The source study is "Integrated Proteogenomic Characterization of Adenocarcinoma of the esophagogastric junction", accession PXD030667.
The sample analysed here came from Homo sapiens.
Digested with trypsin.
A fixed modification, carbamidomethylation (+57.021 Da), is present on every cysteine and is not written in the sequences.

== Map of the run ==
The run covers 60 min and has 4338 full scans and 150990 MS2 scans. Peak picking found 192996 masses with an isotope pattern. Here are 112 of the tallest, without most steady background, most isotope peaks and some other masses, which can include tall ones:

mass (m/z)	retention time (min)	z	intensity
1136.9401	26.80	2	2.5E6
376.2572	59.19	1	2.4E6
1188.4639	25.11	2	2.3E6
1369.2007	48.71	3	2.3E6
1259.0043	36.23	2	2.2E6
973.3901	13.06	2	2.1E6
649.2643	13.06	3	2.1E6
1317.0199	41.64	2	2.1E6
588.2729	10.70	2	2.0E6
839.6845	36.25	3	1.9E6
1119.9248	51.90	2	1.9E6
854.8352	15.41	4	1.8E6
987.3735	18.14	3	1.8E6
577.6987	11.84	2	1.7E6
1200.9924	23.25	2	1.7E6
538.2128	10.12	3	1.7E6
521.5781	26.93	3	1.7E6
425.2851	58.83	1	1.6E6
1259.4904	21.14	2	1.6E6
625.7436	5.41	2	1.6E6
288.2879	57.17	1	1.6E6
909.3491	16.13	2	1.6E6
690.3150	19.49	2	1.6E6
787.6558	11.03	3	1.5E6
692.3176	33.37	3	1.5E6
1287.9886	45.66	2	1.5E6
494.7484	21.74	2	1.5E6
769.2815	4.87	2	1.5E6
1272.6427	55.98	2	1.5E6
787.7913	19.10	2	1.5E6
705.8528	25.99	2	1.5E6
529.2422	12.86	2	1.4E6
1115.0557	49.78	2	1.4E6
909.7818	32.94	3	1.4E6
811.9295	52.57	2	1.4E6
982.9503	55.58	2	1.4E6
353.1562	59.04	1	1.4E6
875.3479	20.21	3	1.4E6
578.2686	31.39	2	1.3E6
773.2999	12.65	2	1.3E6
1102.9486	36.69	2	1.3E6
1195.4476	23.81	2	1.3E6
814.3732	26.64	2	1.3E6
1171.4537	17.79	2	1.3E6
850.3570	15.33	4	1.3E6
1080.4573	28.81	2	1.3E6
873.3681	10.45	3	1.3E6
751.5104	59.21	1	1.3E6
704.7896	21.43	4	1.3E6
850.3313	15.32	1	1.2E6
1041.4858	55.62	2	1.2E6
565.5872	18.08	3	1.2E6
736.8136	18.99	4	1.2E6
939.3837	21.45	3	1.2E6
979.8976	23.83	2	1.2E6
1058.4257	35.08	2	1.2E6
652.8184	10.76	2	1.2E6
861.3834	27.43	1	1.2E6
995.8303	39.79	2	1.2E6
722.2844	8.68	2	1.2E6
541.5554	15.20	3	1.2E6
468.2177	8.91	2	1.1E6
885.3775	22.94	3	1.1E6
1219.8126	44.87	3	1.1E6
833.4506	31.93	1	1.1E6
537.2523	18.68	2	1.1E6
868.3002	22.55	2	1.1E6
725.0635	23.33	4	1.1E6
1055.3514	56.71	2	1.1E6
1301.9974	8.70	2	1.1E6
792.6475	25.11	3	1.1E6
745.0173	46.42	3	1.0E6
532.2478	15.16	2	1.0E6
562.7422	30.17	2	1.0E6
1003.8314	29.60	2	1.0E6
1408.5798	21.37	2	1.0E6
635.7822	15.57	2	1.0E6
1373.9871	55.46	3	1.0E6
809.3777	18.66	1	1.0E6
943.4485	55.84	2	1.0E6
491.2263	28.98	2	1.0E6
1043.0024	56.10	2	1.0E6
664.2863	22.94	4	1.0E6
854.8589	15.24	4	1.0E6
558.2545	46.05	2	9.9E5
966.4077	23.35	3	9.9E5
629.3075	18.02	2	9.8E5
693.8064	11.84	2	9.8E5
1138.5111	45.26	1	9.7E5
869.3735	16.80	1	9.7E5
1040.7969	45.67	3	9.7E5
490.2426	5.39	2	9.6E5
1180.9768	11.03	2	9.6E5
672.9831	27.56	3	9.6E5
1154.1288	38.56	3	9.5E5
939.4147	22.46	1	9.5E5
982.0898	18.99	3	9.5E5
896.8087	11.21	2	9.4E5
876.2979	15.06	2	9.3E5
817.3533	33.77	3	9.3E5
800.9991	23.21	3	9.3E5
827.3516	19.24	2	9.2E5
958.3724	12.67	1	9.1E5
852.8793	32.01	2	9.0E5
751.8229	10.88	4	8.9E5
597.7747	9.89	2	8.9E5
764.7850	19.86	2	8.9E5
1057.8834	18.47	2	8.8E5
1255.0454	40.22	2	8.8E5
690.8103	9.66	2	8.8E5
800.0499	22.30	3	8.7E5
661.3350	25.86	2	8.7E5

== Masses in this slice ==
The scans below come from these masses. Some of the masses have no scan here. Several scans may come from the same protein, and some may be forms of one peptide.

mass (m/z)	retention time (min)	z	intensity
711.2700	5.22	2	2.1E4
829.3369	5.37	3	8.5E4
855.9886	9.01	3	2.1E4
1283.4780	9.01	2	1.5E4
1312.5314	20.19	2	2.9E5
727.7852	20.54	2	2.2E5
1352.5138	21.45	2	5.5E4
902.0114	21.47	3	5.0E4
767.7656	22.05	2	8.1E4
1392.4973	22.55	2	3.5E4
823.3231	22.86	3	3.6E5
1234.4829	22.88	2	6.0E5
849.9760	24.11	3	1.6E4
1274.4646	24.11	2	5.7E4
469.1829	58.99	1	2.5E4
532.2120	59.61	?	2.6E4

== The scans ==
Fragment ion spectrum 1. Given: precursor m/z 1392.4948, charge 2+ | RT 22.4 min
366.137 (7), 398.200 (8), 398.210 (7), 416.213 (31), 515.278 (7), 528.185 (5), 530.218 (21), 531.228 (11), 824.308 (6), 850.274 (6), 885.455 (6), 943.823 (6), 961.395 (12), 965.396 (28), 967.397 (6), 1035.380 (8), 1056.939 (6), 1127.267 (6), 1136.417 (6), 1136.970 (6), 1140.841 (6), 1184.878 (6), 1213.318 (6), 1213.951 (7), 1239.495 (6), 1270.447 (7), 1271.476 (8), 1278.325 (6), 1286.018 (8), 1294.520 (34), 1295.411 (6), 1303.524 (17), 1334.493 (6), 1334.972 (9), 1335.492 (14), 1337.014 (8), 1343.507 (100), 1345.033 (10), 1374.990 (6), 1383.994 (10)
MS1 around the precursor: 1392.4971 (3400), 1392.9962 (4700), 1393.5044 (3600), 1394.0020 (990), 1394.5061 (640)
Top candidate: REEDEPEERS[Phospho]GDET[Phospho]PGS[Phospho]EVPGDK [75%] or something else [25%]
From: Heterogeneous nuclear ribonucleoprotein U-like protein 2 (HNRNPUL2, Q1KMD3), if the peptide is right
Ions assigned:
366.137 7 ?
398.200 8 y(4)-H2O
398.210 7 ?
416.213 31 y(4)
515.278 7 y(5)
528.185 5 ?
530.218 21 b(4)
531.228 11 ?
824.308 6 ?
850.274 6 ?
885.455 6 ?
943.823 6 ?
961.395 12 ?
965.396 28 y(9)
967.397 6 ?
1035.380 8 ?
1056.939 6 ?
1127.267 6 ?
1136.417 6 y(20)-H3PO4 2+
1136.970 6 ?
1140.841 6 ?
1184.878 6 b(19) 2+
1213.318 6 ?
1213.951 7 ?
1239.495 6 ?
1270.447 7 b(22)-H3PO4 2+
1271.476 8 ?
1278.325 6 ?
1286.018 8 ?
1294.520 34 ?
1295.411 6 ?
1303.524 17 ?
1334.493 6 ?
1334.972 9 ?
1335.492 14 ?
1337.014 8 ?
1343.507 100 prec-H3PO4 2+
1345.033 10 ?
1374.990 6 ?
1383.994 10 prec-NH3 2+

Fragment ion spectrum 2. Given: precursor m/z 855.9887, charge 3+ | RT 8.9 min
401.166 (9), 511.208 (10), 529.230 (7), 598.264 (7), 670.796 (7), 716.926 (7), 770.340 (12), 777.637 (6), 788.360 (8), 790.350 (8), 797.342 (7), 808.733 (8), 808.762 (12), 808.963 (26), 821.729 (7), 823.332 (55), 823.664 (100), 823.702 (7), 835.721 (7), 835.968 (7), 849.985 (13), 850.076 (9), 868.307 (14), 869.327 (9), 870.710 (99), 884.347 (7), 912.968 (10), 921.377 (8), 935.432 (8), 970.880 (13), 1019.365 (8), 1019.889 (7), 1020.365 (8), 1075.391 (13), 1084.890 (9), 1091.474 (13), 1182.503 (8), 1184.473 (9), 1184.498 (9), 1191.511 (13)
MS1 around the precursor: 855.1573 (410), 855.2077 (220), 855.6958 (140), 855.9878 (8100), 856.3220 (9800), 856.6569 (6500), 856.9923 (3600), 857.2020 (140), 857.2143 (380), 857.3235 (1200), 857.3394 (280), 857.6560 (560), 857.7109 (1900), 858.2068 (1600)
Top candidate: AAEEQGDDQDS[Phospho]EKSKPAGS[Phospho]DGER [35%] or AAEEQGDDQDSEKS[Phospho]KPAGS[Phospho]DGER [25%] or something else [40%]
The site of the modification is ambiguous.
From: Heterogeneous nuclear ribonucleoprotein U-like protein 2 (HNRNPUL2, Q1KMD3), if the peptide is right
Ions assigned, taking the likeliest candidate:
401.166 9 b(4)
511.208 10 b(5)-H2O
529.230 7 b(5)
598.264 7 ?
670.796 7 y(12) 2+
716.926 7 ?
770.340 12 y(8)-H3PO4
777.637 6 ?
788.360 8 ?
790.350 8 ?
797.342 7 ?
808.733 8 ?
808.762 12 ?
808.963 26 ?
821.729 7 ?
823.332 55 prec-H3PO4 3+
823.664 100 prec-H3PO4 3+ M+1
823.702 7 ?
835.721 7 ?
835.968 7 ?
849.985 13 prec-H2O 3+
850.076 9 ?
868.307 14 y(8)
869.327 9 ?
870.710 99 ?
884.347 7 y(16)-H3PO4 2+
912.968 10 ?
921.377 8 ?
935.432 8 ?
970.880 13 ?
1019.365 8 y(18) 2+
1019.889 7 ?
1020.365 8 ?
1075.391 13 ?
1084.890 9 ?
1091.474 13 ?
1182.503 8 ?
1184.473 9 ?
1184.498 9 ?
1191.511 13 ?

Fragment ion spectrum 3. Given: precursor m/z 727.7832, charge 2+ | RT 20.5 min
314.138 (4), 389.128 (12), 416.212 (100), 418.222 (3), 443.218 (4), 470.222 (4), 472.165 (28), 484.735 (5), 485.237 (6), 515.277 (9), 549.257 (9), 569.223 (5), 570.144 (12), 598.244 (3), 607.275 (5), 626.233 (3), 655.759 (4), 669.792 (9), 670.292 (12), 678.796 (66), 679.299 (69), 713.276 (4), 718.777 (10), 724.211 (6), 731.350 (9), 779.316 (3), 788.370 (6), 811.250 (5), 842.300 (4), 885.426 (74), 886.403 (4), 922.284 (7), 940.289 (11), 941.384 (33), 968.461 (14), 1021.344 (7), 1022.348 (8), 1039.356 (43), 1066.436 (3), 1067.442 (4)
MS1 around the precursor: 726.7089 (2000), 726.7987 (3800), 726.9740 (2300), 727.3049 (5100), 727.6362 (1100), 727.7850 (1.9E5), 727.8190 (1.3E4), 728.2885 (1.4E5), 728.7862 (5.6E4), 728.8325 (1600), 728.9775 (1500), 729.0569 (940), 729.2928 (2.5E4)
Top candidate: SGDET[Phospho]PGSEVPGDK [99%]
From: Heterogeneous nuclear ribonucleoprotein U-like protein 2 (HNRNPUL2, Q1KMD3)
Ions assigned:
314.138 4 ?
389.128 12 b(4)
416.212 100 y(4)
418.222 3 ?
443.218 4 y(9) 2+
470.222 4 internal PGSEV
472.165 28 b(5)-H3PO4
484.735 5 y(10)-H3PO4 2+
485.237 6 y(10)-H3PO4 2+ M+1
515.277 9 y(5)
549.257 9 y(11)-H3PO4 2+
569.223 5 b(6)-H3PO4
570.144 12 b(5)
598.244 3 y(11) 2+
607.275 5 ?
626.233 3 b(7)-H3PO4
655.759 4 y(12) 2+
669.792 9 ?
670.292 12 ?
678.796 66 prec-H3PO4 2+
679.299 69 prec-H3PO4 2+ M+1
713.276 4 b(8)-H3PO4
718.777 10 prec-H2O 2+
724.211 6 b(7)
731.350 9 y(7)
779.316 3 ?
788.370 6 y(8)
811.250 5 b(8)
842.300 4 b(9)-H3PO4
885.426 74 y(9)
886.403 4 ?
922.284 7 b(9)-H2O
940.289 11 b(9)
941.384 33 b(10)-H3PO4
968.461 14 y(10)-H3PO4
1021.344 7 b(10)-H2O
1022.348 8 b(10)-H2O M+1
1039.356 43 b(10)
1066.436 3 y(10)
1067.442 4 y(10) M+1

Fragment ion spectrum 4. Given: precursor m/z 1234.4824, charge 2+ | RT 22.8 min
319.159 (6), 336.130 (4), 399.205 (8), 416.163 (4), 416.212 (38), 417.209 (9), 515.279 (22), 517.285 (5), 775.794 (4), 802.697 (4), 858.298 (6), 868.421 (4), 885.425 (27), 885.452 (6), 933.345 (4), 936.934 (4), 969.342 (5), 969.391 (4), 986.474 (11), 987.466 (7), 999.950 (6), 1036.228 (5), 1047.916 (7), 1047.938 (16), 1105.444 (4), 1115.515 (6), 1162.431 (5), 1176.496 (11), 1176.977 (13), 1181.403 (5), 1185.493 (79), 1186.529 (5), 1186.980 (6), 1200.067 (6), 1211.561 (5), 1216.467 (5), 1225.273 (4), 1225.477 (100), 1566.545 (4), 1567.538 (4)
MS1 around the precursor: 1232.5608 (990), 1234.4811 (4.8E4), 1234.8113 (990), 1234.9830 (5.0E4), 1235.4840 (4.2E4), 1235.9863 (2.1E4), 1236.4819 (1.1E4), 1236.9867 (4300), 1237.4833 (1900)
Compared with scan 3, this peptide measures about 1013.40 Da heavier. Shared peaks include scan 3's y(4), y(5) and y(9).
Top candidate: EEDEPEERS[Phospho]GDETPGSEVPGDK [90%]
From: Heterogeneous nuclear ribonucleoprotein U-like protein 2 (HNRNPUL2, Q1KMD3)
Ions assigned:
319.159 6 y(3)
336.130 4 ?
399.205 8 ?
416.163 4 ?
416.212 38 y(4)
417.209 9 ?
515.279 22 y(5)
517.285 5 ?
775.794 4 ?
802.697 4 ?
858.298 6 b(7)
868.421 4 ?
885.425 27 y(9)
885.452 6 ?
933.345 4 ?
936.934 4 ?
969.342 5 ?
969.391 4 ?
986.474 11 y(10)
987.466 7 ?
999.950 6 ?
1036.228 5 ?
1047.916 7 ?
1047.938 16 y(19) 2+
1105.444 4 y(20) 2+
1115.515 6 y(11)
1162.431 5 ?
1176.496 11 ?
1176.977 13 ?
1181.403 5 b(9)
1185.493 79 prec-H3PO4 2+
1186.529 5 ?
1186.980 6 ?
1200.067 6 ?
1211.561 5 ?
1216.467 5 ?
1225.273 4 ?
1225.477 100 prec-H2O 2+
1566.545 4 ?
1567.538 4 ?

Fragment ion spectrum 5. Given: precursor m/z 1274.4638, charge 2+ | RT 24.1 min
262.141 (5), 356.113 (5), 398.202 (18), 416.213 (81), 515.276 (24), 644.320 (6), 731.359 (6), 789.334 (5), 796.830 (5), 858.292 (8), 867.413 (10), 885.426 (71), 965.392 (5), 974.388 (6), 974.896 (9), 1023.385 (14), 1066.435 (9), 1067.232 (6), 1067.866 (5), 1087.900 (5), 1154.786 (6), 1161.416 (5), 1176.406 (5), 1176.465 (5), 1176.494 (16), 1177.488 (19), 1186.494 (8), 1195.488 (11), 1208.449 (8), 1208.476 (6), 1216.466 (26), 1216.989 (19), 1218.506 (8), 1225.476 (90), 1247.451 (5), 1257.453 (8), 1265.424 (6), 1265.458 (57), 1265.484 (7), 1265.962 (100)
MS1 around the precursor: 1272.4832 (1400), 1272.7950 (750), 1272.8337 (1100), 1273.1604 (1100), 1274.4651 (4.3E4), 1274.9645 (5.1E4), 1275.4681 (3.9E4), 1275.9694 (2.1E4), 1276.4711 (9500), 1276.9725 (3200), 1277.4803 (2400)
Relative to scan 4, the neutral mass is about 79.96 Da heavier. The peaks in common include that scan's b(7), y(4), y(5) and y(9). Shifted by that mass, divided by the ion's charge: that scan's y(10) to 1066.435, y(11) to 1195.488, y(19) 2+ to 1087.900.
Top candidate: EEDEPEERS[Phospho]GDET[Phospho]PGSEVPGDK [95%]
From: Heterogeneous nuclear ribonucleoprotein U-like protein 2 (HNRNPUL2, Q1KMD3)
Ions assigned:
262.141 5 y(2)
356.113 5 b(3)-H2O
398.202 18 y(4)-H2O
416.213 81 y(4)
515.276 24 y(5)
644.320 6 y(6)
731.359 6 y(7)
789.334 5 ?
796.830 5 y(15)-H3PO4 2+
858.292 8 b(7)
867.413 10 y(9)-H2O
885.426 71 y(9)
965.392 5 ?
974.388 6 y(18)-H3PO4 2+
974.896 9 y(18)-H3PO4 2+ M+1
1023.385 14 y(18) 2+
1066.435 9 y(10)
1067.232 6 ?
1067.866 5 ?
1087.900 5 y(19) 2+
1154.786 6 ?
1161.416 5 ?
1176.406 5 ?
1176.465 5 ?
1176.494 16 ?
1177.488 19 y(11)-H2O
1186.494 8 ?
1195.488 11 y(11)
1208.449 8 ?
1208.476 6 ?
1216.466 26 ?
1216.989 19 ?
1218.506 8 ?
1225.476 90 prec-H3PO4 2+
1247.451 5 ?
1257.453 8 ?
1265.424 6 ?
1265.458 57 prec-H2O 2+
1265.484 7 ?
1265.962 100 prec-NH3 2+

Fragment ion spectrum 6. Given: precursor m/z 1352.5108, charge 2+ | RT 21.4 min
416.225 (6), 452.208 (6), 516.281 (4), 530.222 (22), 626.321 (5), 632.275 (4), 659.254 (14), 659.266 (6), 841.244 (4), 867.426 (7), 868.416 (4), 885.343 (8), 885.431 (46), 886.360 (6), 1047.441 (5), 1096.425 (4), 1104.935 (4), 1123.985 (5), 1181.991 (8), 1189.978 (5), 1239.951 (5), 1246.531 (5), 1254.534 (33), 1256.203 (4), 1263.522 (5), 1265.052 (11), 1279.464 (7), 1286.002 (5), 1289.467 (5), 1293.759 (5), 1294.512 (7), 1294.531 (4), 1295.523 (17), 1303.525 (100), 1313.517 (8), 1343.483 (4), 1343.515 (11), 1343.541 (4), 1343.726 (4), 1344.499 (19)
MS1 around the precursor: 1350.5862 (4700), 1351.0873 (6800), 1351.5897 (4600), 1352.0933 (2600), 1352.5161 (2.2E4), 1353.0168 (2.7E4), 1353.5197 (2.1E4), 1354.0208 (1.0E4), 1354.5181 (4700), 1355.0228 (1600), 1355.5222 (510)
Top candidate: REEDEPEERS[Phospho]GDET[Phospho]PGSEVPGDK [85%] or something else [15%]
From: Heterogeneous nuclear ribonucleoprotein U-like protein 2 (HNRNPUL2, Q1KMD3)
Ions assigned:
416.225 6 ?
452.208 6 ?
516.281 4 ?
530.222 22 b(4)
626.321 5 y(6)-H2O
632.275 4 ?
659.254 14 ?
659.266 6 b(5)
841.244 4 ?
867.426 7 y(9)-H2O
868.416 4 y(9)-NH3
885.343 8 ?
885.431 46 y(9)
886.360 6 ?
1047.441 5 ?
1096.425 4 y(20)-H3PO4 2+
1104.935 4 ?
1123.985 5 ?
1181.991 8 ?
1189.978 5 ?
1239.951 5 ?
1246.531 5 ?
1254.534 33 ?
1256.203 4 ?
1263.522 5 ?
1265.052 11 ?
1279.464 7 b(22) 2+
1286.002 5 ?
1289.467 5 ?
1293.759 5 ?
1294.512 7 ?
1294.531 4 ?
1295.523 17 ?
1303.525 100 prec-H3PO4 2+
1313.517 8 ?
1343.483 4 ?
1343.515 11 prec-H2O 2+
1343.541 4 ?
1343.726 4 ?
1344.499 19 ?

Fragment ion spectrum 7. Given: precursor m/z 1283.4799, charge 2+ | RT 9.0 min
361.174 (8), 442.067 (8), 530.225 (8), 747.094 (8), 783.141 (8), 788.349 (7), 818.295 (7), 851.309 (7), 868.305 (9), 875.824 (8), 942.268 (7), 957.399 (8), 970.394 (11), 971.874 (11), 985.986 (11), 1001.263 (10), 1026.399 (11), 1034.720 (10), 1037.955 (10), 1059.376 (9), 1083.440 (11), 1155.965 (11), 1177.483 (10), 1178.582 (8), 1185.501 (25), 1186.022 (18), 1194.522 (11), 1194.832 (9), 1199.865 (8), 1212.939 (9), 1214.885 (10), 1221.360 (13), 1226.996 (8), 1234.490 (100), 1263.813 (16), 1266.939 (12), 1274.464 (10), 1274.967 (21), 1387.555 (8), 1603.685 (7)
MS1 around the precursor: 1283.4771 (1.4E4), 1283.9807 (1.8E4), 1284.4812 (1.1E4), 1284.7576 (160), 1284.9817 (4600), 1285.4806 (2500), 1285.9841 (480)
Top candidate: AAEEQGDDQDS[Phospho]EKS[Phospho]KPAGSDGER [30%] or AAEEQGDDQDS[Phospho]EKSKPAGS[Phospho]DGER [20%] or AAEEQGDDQDSEKS[Phospho]KPAGS[Phospho]DGER [5%] or something else [45%]
The site of the modification is ambiguous.
From: Heterogeneous nuclear ribonucleoprotein U-like protein 2 (HNRNPUL2, Q1KMD3), if the peptide is right
Ions assigned, taking the likeliest candidate:
361.174 8 ?
442.067 8 ?
530.225 8 ?
747.094 8 ?
783.141 8 ?
788.349 7 y(8)
818.295 7 ?
851.309 7 ?
868.305 9 ?
875.824 8 y(15) 2+
942.268 7 ?
957.399 8 ?
970.394 11 y(18)-H3PO4 2+
971.874 11 ?
985.986 11 ?
1001.263 10 ?
1026.399 11 ?
1034.720 10 ?
1037.955 10 ?
1059.376 9 b(10)
1083.440 11 y(10)
1155.965 11 ?
1177.483 10 ?
1178.582 8 ?
1185.501 25 ?
1186.022 18 ?
1194.522 11 y(11)-NH3
1194.832 9 ?
1199.865 8 ?
1212.939 9 ?
1214.885 10 ?
1221.360 13 ?
1226.996 8 ?
1234.490 100 prec-H3PO4 2+
1263.813 16 ?
1266.939 12 ?
1274.464 10 prec-H2O 2+
1274.967 21 prec-NH3 2+
1387.555 8 ?
1603.685 7 ?

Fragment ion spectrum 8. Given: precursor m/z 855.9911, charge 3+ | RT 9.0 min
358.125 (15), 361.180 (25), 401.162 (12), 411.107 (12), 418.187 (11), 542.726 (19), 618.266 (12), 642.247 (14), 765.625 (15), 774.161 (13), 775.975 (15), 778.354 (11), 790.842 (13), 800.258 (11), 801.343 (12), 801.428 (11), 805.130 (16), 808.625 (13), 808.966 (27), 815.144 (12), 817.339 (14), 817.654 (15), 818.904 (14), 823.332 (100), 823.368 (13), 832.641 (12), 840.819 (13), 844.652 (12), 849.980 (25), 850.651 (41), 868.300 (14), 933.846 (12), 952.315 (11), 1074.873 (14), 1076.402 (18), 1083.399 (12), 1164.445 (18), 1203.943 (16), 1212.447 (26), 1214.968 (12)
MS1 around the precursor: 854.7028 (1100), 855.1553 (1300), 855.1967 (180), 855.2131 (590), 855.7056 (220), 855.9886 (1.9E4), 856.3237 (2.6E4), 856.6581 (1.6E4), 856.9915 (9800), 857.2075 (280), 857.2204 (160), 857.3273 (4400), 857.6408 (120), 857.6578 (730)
Top candidate: AAEEQGDDQDSEKS[Phospho]KPAGS[Phospho]DGER [30%] or AAEEQGDDQDS[Phospho]EKS[Phospho]KPAGSDGER [20%] or AAEEQGDDQDS[Phospho]EKSKPAGS[Phospho]DGER [5%] or something else [45%]
The site of the modification is ambiguous.
From: Heterogeneous nuclear ribonucleoprotein U-like protein 2 (HNRNPUL2, Q1KMD3), if the peptide is right
Ions assigned, taking the likeliest candidate:
358.125 15 ?
361.180 25 y(3)
401.162 12 b(4)
411.107 12 ?
418.187 11 ?
542.726 19 ?
618.266 12 ?
642.247 14 ?
765.625 15 y(20) 3+
774.161 13 ?
775.975 15 ?
778.354 11 ?
790.842 13 ?
800.258 11 ?
801.343 12 ?
801.428 11 ?
805.130 16 ?
808.625 13 ?
808.966 27 ?
815.144 12 ?
817.339 14 ?
817.654 15 ?
818.904 14 ?
823.332 100 prec-H3PO4 3+
823.368 13 ?
832.641 12 ?
840.819 13 b(15)-H2O 2+
844.652 12 ?
849.980 25 prec-H2O 3+
850.651 41 ?
868.300 14 ?
933.846 12 ?
952.315 11 ?
1074.873 14 y(19)-NH3 2+
1076.402 18 ?
1083.399 12 y(19) 2+
1164.445 18 ?
1203.943 16 y(21)-NH3 2+
1212.447 26 y(21) 2+
1214.968 12 ?

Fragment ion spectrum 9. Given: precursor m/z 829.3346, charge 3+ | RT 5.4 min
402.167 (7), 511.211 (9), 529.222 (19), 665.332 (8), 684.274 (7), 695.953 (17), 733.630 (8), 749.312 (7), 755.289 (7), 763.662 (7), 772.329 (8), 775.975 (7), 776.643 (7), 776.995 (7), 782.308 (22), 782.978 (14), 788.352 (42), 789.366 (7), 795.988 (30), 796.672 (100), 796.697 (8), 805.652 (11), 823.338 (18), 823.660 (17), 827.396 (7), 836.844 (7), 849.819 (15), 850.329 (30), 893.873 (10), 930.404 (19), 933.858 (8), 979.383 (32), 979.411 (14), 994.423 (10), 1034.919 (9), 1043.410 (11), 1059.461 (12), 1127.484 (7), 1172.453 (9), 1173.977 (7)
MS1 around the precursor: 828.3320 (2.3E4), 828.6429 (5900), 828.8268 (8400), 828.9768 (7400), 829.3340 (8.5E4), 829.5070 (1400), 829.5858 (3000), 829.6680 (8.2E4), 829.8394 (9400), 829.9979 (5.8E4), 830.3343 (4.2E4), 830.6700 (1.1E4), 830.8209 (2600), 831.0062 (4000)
Top candidate: AAEEQGDDQDSEKS[Phospho]KPAGSDGER [50%] or AAEEQGDDQDS[Phospho]EKSKPAGSDGER [40%]
The site of the modification is ambiguous.
From: Heterogeneous nuclear ribonucleoprotein U-like protein 2 (HNRNPUL2, Q1KMD3)
Ions assigned, taking the likeliest candidate:
402.167 7 ?
511.211 9 b(5)-H2O
529.222 19 b(5)
665.332 8 ?
684.274 7 ?
695.953 17 ?
733.630 8 ?
749.312 7 ?
755.289 7 ?
763.662 7 ?
772.329 8 ?
775.975 7 ?
776.643 7 ?
776.995 7 ?
782.308 22 ?
782.978 14 ?
788.352 42 y(8)
789.366 7 ?
795.988 30 ?
796.672 100 prec-H3PO4 3+
796.697 8 ?
805.652 11 y(22) 3+
823.338 18 ?
823.660 17 prec-NH3 3+
827.396 7 ?
836.844 7 ?
849.819 15 b(15) 2+
850.329 30 ?
893.873 10 ?
930.404 19 y(18)-H3PO4 2+
933.858 8 b(17) 2+
979.383 32 y(18) 2+
979.411 14 ?
994.423 10 y(19)-H3PO4 2+
1034.919 9 ?
1043.410 11 y(19) 2+
1059.461 12 ?
1127.484 7 ?
1172.453 9 y(21) 2+
1173.977 7 ?

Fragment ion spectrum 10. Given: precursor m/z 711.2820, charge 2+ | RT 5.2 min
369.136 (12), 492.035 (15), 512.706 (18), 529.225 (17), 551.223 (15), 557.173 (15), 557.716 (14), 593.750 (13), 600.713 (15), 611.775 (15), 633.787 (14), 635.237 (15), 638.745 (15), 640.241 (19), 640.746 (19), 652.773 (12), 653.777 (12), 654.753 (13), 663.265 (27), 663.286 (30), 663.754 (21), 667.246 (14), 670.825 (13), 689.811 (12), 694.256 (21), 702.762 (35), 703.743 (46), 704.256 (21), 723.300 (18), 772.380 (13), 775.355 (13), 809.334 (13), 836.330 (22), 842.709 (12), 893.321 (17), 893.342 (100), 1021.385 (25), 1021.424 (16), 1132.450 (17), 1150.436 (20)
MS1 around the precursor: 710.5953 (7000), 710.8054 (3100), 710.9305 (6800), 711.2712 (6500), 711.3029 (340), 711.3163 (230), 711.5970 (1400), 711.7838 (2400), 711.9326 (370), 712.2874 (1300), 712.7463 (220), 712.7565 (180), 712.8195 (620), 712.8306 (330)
Top candidate: AAEEQGDDQDSEK [90%]
From: Heterogeneous nuclear ribonucleoprotein U-like protein 2 (HNRNPUL2, Q1KMD3)
Ions assigned:
369.136 12 ?
492.035 15 ?
512.706 18 ?
529.225 17 b(5)
551.223 15 ?
557.173 15 ?
557.716 14 ?
593.750 13 ?
600.713 15 ?
611.775 15 ?
633.787 14 ?
635.237 15 ?
638.745 15 ?
640.241 19 y(11) 2+
640.746 19 y(11) 2+ M+1
652.773 12 ?
653.777 12 ?
654.753 13 ?
663.265 27 ?
663.286 30 ?
663.754 21 ?
667.246 14 y(12)-NH3 2+
670.825 13 ?
689.811 12 ?
694.256 21 ?
702.762 35 prec-NH3 2+
703.743 46 ?
704.256 21 ?
723.300 18 ?
772.380 13 ?
775.355 13 ?
809.334 13 ?
836.330 22 y(7)
842.709 12 ?
893.321 17 ?
893.342 100 y(8)
1021.385 25 ?
1021.424 16 y(9)
1132.450 17 y(10)-H2O
1150.436 20 y(10)

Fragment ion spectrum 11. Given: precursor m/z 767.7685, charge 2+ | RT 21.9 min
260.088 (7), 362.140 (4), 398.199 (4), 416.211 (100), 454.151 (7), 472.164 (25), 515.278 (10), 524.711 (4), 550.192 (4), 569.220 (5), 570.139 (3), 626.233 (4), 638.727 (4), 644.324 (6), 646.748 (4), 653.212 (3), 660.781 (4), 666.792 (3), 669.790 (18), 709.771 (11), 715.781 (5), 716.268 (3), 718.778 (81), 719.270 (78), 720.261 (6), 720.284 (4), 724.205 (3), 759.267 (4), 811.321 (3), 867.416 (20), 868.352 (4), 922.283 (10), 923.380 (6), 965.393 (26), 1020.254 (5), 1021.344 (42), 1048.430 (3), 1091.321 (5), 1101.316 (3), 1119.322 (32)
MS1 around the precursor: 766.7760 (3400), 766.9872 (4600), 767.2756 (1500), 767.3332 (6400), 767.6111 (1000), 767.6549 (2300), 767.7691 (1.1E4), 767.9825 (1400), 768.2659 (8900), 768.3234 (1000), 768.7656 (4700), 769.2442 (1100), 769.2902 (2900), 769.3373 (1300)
Relative to scan 3, this peptide measures about 79.97 Da heavier. The peaks in common include scan 3's b(5), b(7), y(4) and y(5). Moved by the same mass: scan 3's b(9) to 1020.254, b(10) to 1119.322, y(7) to 811.321, y(8) to 868.352, y(9) to 965.393.
Top candidate: SGDET[Phospho]PGS[Phospho]EVPGDK [98%]
From: Heterogeneous nuclear ribonucleoprotein U-like protein 2 (HNRNPUL2, Q1KMD3)
Ions assigned:
260.088 7 b(3)
362.140 4 ?
398.199 4 y(4)-H2O
416.211 100 y(4)
454.151 7 ?
472.164 25 b(5)-H3PO4
515.278 10 y(5)
524.711 4 y(10)-H3PO4 2+
550.192 4 internal PGS[Phospho]EV
569.220 5 b(6)-H3PO4
570.139 3 b(5)
626.233 4 b(7)-H3PO4
638.727 4 ?
644.324 6 y(6)
646.748 4 y(12)-H3PO4 2+
653.212 3 ?
660.781 4 ?
666.792 3 ?
669.790 18 ?
709.771 11 ?
715.781 5 ?
716.268 3 ?
718.778 81 prec-H3PO4 2+
719.270 78 ?
720.261 6 ?
720.284 4 ?
724.205 3 b(7)
759.267 4 prec-NH3 2+
811.321 3 y(7)
867.416 20 y(9)-H3PO4
868.352 4 y(8)
922.283 10 b(9)-H3PO4
923.380 6 ?
965.393 26 y(9)
1020.254 5 b(9)
1021.344 42 b(10)-H3PO4
1048.430 3 y(10)-H3PO4
1091.321 5 a(10)
1101.316 3 b(10)-H2O
1119.322 32 b(10)

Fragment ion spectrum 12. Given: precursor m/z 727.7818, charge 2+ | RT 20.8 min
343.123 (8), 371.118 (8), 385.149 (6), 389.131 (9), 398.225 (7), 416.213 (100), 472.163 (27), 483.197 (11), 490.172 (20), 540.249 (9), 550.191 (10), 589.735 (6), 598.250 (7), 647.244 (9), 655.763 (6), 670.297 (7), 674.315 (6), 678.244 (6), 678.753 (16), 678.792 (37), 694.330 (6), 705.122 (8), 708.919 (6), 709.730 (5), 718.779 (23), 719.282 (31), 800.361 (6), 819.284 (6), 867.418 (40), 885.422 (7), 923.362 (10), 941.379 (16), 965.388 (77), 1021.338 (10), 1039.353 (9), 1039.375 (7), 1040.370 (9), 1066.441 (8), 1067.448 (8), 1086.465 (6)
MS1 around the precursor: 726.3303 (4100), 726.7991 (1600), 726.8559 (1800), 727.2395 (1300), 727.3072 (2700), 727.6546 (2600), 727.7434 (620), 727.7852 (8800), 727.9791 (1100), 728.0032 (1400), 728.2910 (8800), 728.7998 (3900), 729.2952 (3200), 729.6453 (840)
Same precursor as scan 3 and at about the same time. A modification may sit on another residue here, which would move the fragments between the two sites. Recurring here: that scan's b(4), b(10), y(4), y(10), y(11) 2+ and y(12) 2+.
Top candidate: SGDETPGS[Phospho]EVPGDK [90%]
From: Heterogeneous nuclear ribonucleoprotein U-like protein 2 (HNRNPUL2, Q1KMD3)
Ions assigned:
343.123 8 ?
371.118 8 b(4)-H2O
385.149 6 ?
389.131 9 b(4)
398.225 7 ?
416.213 100 y(4)
472.163 27 b(5)-H2O
483.197 11 y(9) 2+
490.172 20 b(5)
540.249 9 ?
550.191 10 internal PGS[Phospho]EV
589.735 6 y(11)-NH3 2+
598.250 7 y(11) 2+
647.244 9 y(12)-NH3 2+
655.763 6 y(12) 2+
670.297 7 ?
674.315 6 ?
678.244 6 ?
678.753 16 ?
678.792 37 prec-H3PO4 2+
694.330 6 ?
705.122 8 ?
708.919 6 ?
709.730 5 ?
718.779 23 prec-H2O 2+
719.282 31 prec-NH3 2+
800.361 6 ?
819.284 6 ?
867.418 40 y(9)-H3PO4
885.422 7 ?
923.362 10 ?
941.379 16 b(10)-H3PO4
965.388 77 y(9)
1021.338 10 b(10)-H2O
1039.353 9 b(10)
1039.375 7 ?
1040.370 9 ?
1066.441 8 y(10)
1067.448 8 y(10) M+1
1086.465 6 ?

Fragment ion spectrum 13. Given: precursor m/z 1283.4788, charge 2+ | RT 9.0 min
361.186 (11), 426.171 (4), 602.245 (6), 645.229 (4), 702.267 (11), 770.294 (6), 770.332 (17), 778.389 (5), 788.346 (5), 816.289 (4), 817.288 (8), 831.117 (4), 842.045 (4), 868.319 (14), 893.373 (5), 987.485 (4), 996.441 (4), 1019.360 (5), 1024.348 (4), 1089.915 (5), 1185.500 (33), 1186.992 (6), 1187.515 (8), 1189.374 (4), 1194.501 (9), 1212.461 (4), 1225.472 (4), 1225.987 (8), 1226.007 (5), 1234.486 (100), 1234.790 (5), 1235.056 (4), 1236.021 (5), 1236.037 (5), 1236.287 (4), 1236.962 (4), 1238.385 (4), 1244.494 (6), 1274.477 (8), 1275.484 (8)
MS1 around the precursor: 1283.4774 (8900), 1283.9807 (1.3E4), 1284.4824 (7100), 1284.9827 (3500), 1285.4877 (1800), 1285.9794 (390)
Top candidate: AAEEQGDDQDSEKS[Phospho]KPAGS[Phospho]DGER [50%] or AAEEQGDDQDS[Phospho]EKSKPAGS[Phospho]DGER [40%]
The site of the modification is ambiguous.
From: Heterogeneous nuclear ribonucleoprotein U-like protein 2 (HNRNPUL2, Q1KMD3)
Ions assigned, taking the likeliest candidate:
361.186 11 y(3)
426.171 4 ?
602.245 6 y(6)-H3PO4
645.229 4 ?
702.267 11 y(12)-NH3 2+
770.294 6 ?
770.332 17 y(8)-H3PO4
778.389 5 ?
788.346 5 ?
816.289 4 b(8)
817.288 8 ?
831.117 4 ?
842.045 4 ?
868.319 14 y(8)
893.373 5 ?
987.485 4 ?
996.441 4 ?
1019.360 5 y(18) 2+
1024.348 4 ?
1089.915 5 ?
1185.500 33 ?
1186.992 6 ?
1187.515 8 ?
1189.374 4 ?
1194.501 9 ?
1212.461 4 y(21) 2+
1225.472 4 ?
1225.987 8 ?
1226.007 5 ?
1234.486 100 prec-H3PO4 2+
1234.790 5 ?
1235.056 4 ?
1236.021 5 ?
1236.037 5 ?
1236.287 4 ?
1236.962 4 ?
1238.385 4 ?
1244.494 6 ?
1274.477 8 prec-H2O 2+
1275.484 8 b(12)

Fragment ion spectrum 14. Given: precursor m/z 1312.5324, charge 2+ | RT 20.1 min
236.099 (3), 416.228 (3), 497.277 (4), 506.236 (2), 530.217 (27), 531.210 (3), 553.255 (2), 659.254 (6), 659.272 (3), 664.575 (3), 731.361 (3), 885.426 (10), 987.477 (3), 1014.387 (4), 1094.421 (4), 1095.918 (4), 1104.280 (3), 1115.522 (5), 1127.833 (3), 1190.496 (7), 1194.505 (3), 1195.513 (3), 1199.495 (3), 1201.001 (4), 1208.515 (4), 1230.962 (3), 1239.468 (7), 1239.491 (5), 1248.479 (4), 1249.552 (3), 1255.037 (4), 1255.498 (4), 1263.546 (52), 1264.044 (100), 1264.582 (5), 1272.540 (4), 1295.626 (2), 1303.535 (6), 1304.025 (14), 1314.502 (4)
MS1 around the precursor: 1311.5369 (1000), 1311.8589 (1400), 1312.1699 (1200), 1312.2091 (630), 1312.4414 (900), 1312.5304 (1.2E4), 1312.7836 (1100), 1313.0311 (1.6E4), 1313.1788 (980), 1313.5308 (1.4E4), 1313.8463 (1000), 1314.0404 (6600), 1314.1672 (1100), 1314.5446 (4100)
Against scan 6, the neutral mass is about 79.96 Da lighter. The peaks in common include that scan's b(4), b(5) and y(9). Moved by the same mass, divided by the ion's charge: scan 6's b(22) 2+ to 1239.491.
Top candidate: REEDEPEERS[Phospho]GDETPGSEVPGDK [80%] or REEDEPEERSGDET[Phospho]PGSEVPGDK [10%]
The site of the modification is ambiguous.
From: Heterogeneous nuclear ribonucleoprotein U-like protein 2 (HNRNPUL2, Q1KMD3)
Ions assigned, taking the likeliest candidate:
236.099 3 ?
416.228 3 ?
497.277 4 y(5)-H2O
506.236 2 ?
530.217 27 b(4)
531.210 3 ?
553.255 2 ?
659.254 6 b(5)
659.272 3 ?
664.575 3 ?
731.361 3 y(7)
885.426 10 y(9)
987.477 3 ?
1014.387 4 b(8)
1094.421 4 ?
1095.918 4 b(19)-H2O 2+
1104.280 3 ?
1115.522 5 y(11)
1127.833 3 ?
1190.496 7 b(22)-H3PO4 2+
1194.505 3 ?
1195.513 3 ?
1199.495 3 ?
1201.001 4 ?
1208.515 4 ?
1230.962 3 b(22)-NH3 2+
1239.468 7 ?
1239.491 5 b(22) 2+
1248.479 4 ?
1249.552 3 ?
1255.037 4 ?
1255.498 4 ?
1263.546 52 prec-H3PO4 2+
1264.044 100 prec-H3PO4 2+ M+1
1264.582 5 ?
1272.540 4 ?
1295.626 2 ?
1303.535 6 prec-H2O 2+
1304.025 14 prec-NH3 2+
1314.502 4 ?

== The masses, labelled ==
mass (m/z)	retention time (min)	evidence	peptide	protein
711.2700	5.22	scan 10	AAEEQGDDQDSEK	HNRNPUL2
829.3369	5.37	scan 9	AAEEQGDDQDSEKS[Phospho]KPAGSDGER (site uncertain)	HNRNPUL2
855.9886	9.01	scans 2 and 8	AAEEQGDDQDS[Phospho]EKSKPAGS[Phospho]DGER (only a guess)	HNRNPUL2, if the peptide is right
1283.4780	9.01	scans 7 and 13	AAEEQGDDQDSEKS[Phospho]KPAGS[Phospho]DGER (site uncertain)	HNRNPUL2
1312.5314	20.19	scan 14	REEDEPEERS[Phospho]GDETPGSEVPGDK (site uncertain)	HNRNPUL2
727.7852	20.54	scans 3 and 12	SGDET[Phospho]PGSEVPGDK	HNRNPUL2
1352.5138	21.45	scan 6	REEDEPEERS[Phospho]GDET[Phospho]PGSEVPGDK	HNRNPUL2
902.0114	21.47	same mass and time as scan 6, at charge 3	REEDEPEERS[Phospho]GDET[Phospho]PGSEVPGDK	HNRNPUL2
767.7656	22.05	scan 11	SGDET[Phospho]PGS[Phospho]EVPGDK	HNRNPUL2
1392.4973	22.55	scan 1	REEDEPEERS[Phospho]GDET[Phospho]PGS[Phospho]EVPGDK (uncertain)	HNRNPUL2, if the peptide is right
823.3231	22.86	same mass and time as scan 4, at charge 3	EEDEPEERS[Phospho]GDETPGSEVPGDK	HNRNPUL2
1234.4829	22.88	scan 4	EEDEPEERS[Phospho]GDETPGSEVPGDK	HNRNPUL2
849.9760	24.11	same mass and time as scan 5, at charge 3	EEDEPEERS[Phospho]GDET[Phospho]PGSEVPGDK	HNRNPUL2
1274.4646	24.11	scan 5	EEDEPEERS[Phospho]GDET[Phospho]PGSEVPGDK	HNRNPUL2
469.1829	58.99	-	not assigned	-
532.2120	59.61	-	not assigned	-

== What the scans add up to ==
- Scans 3, 4, 5, 6, 9, 10, 11, 12, 13 and 14: 5 peptides of Heterogeneous nuclear ribonucleoprotein U-like protein 2 (HNRNPUL2, Q1KMD3). These scans cover residues 152-197 of its 747 residues. Scans 1, 2, 7 and 8 may belong here too.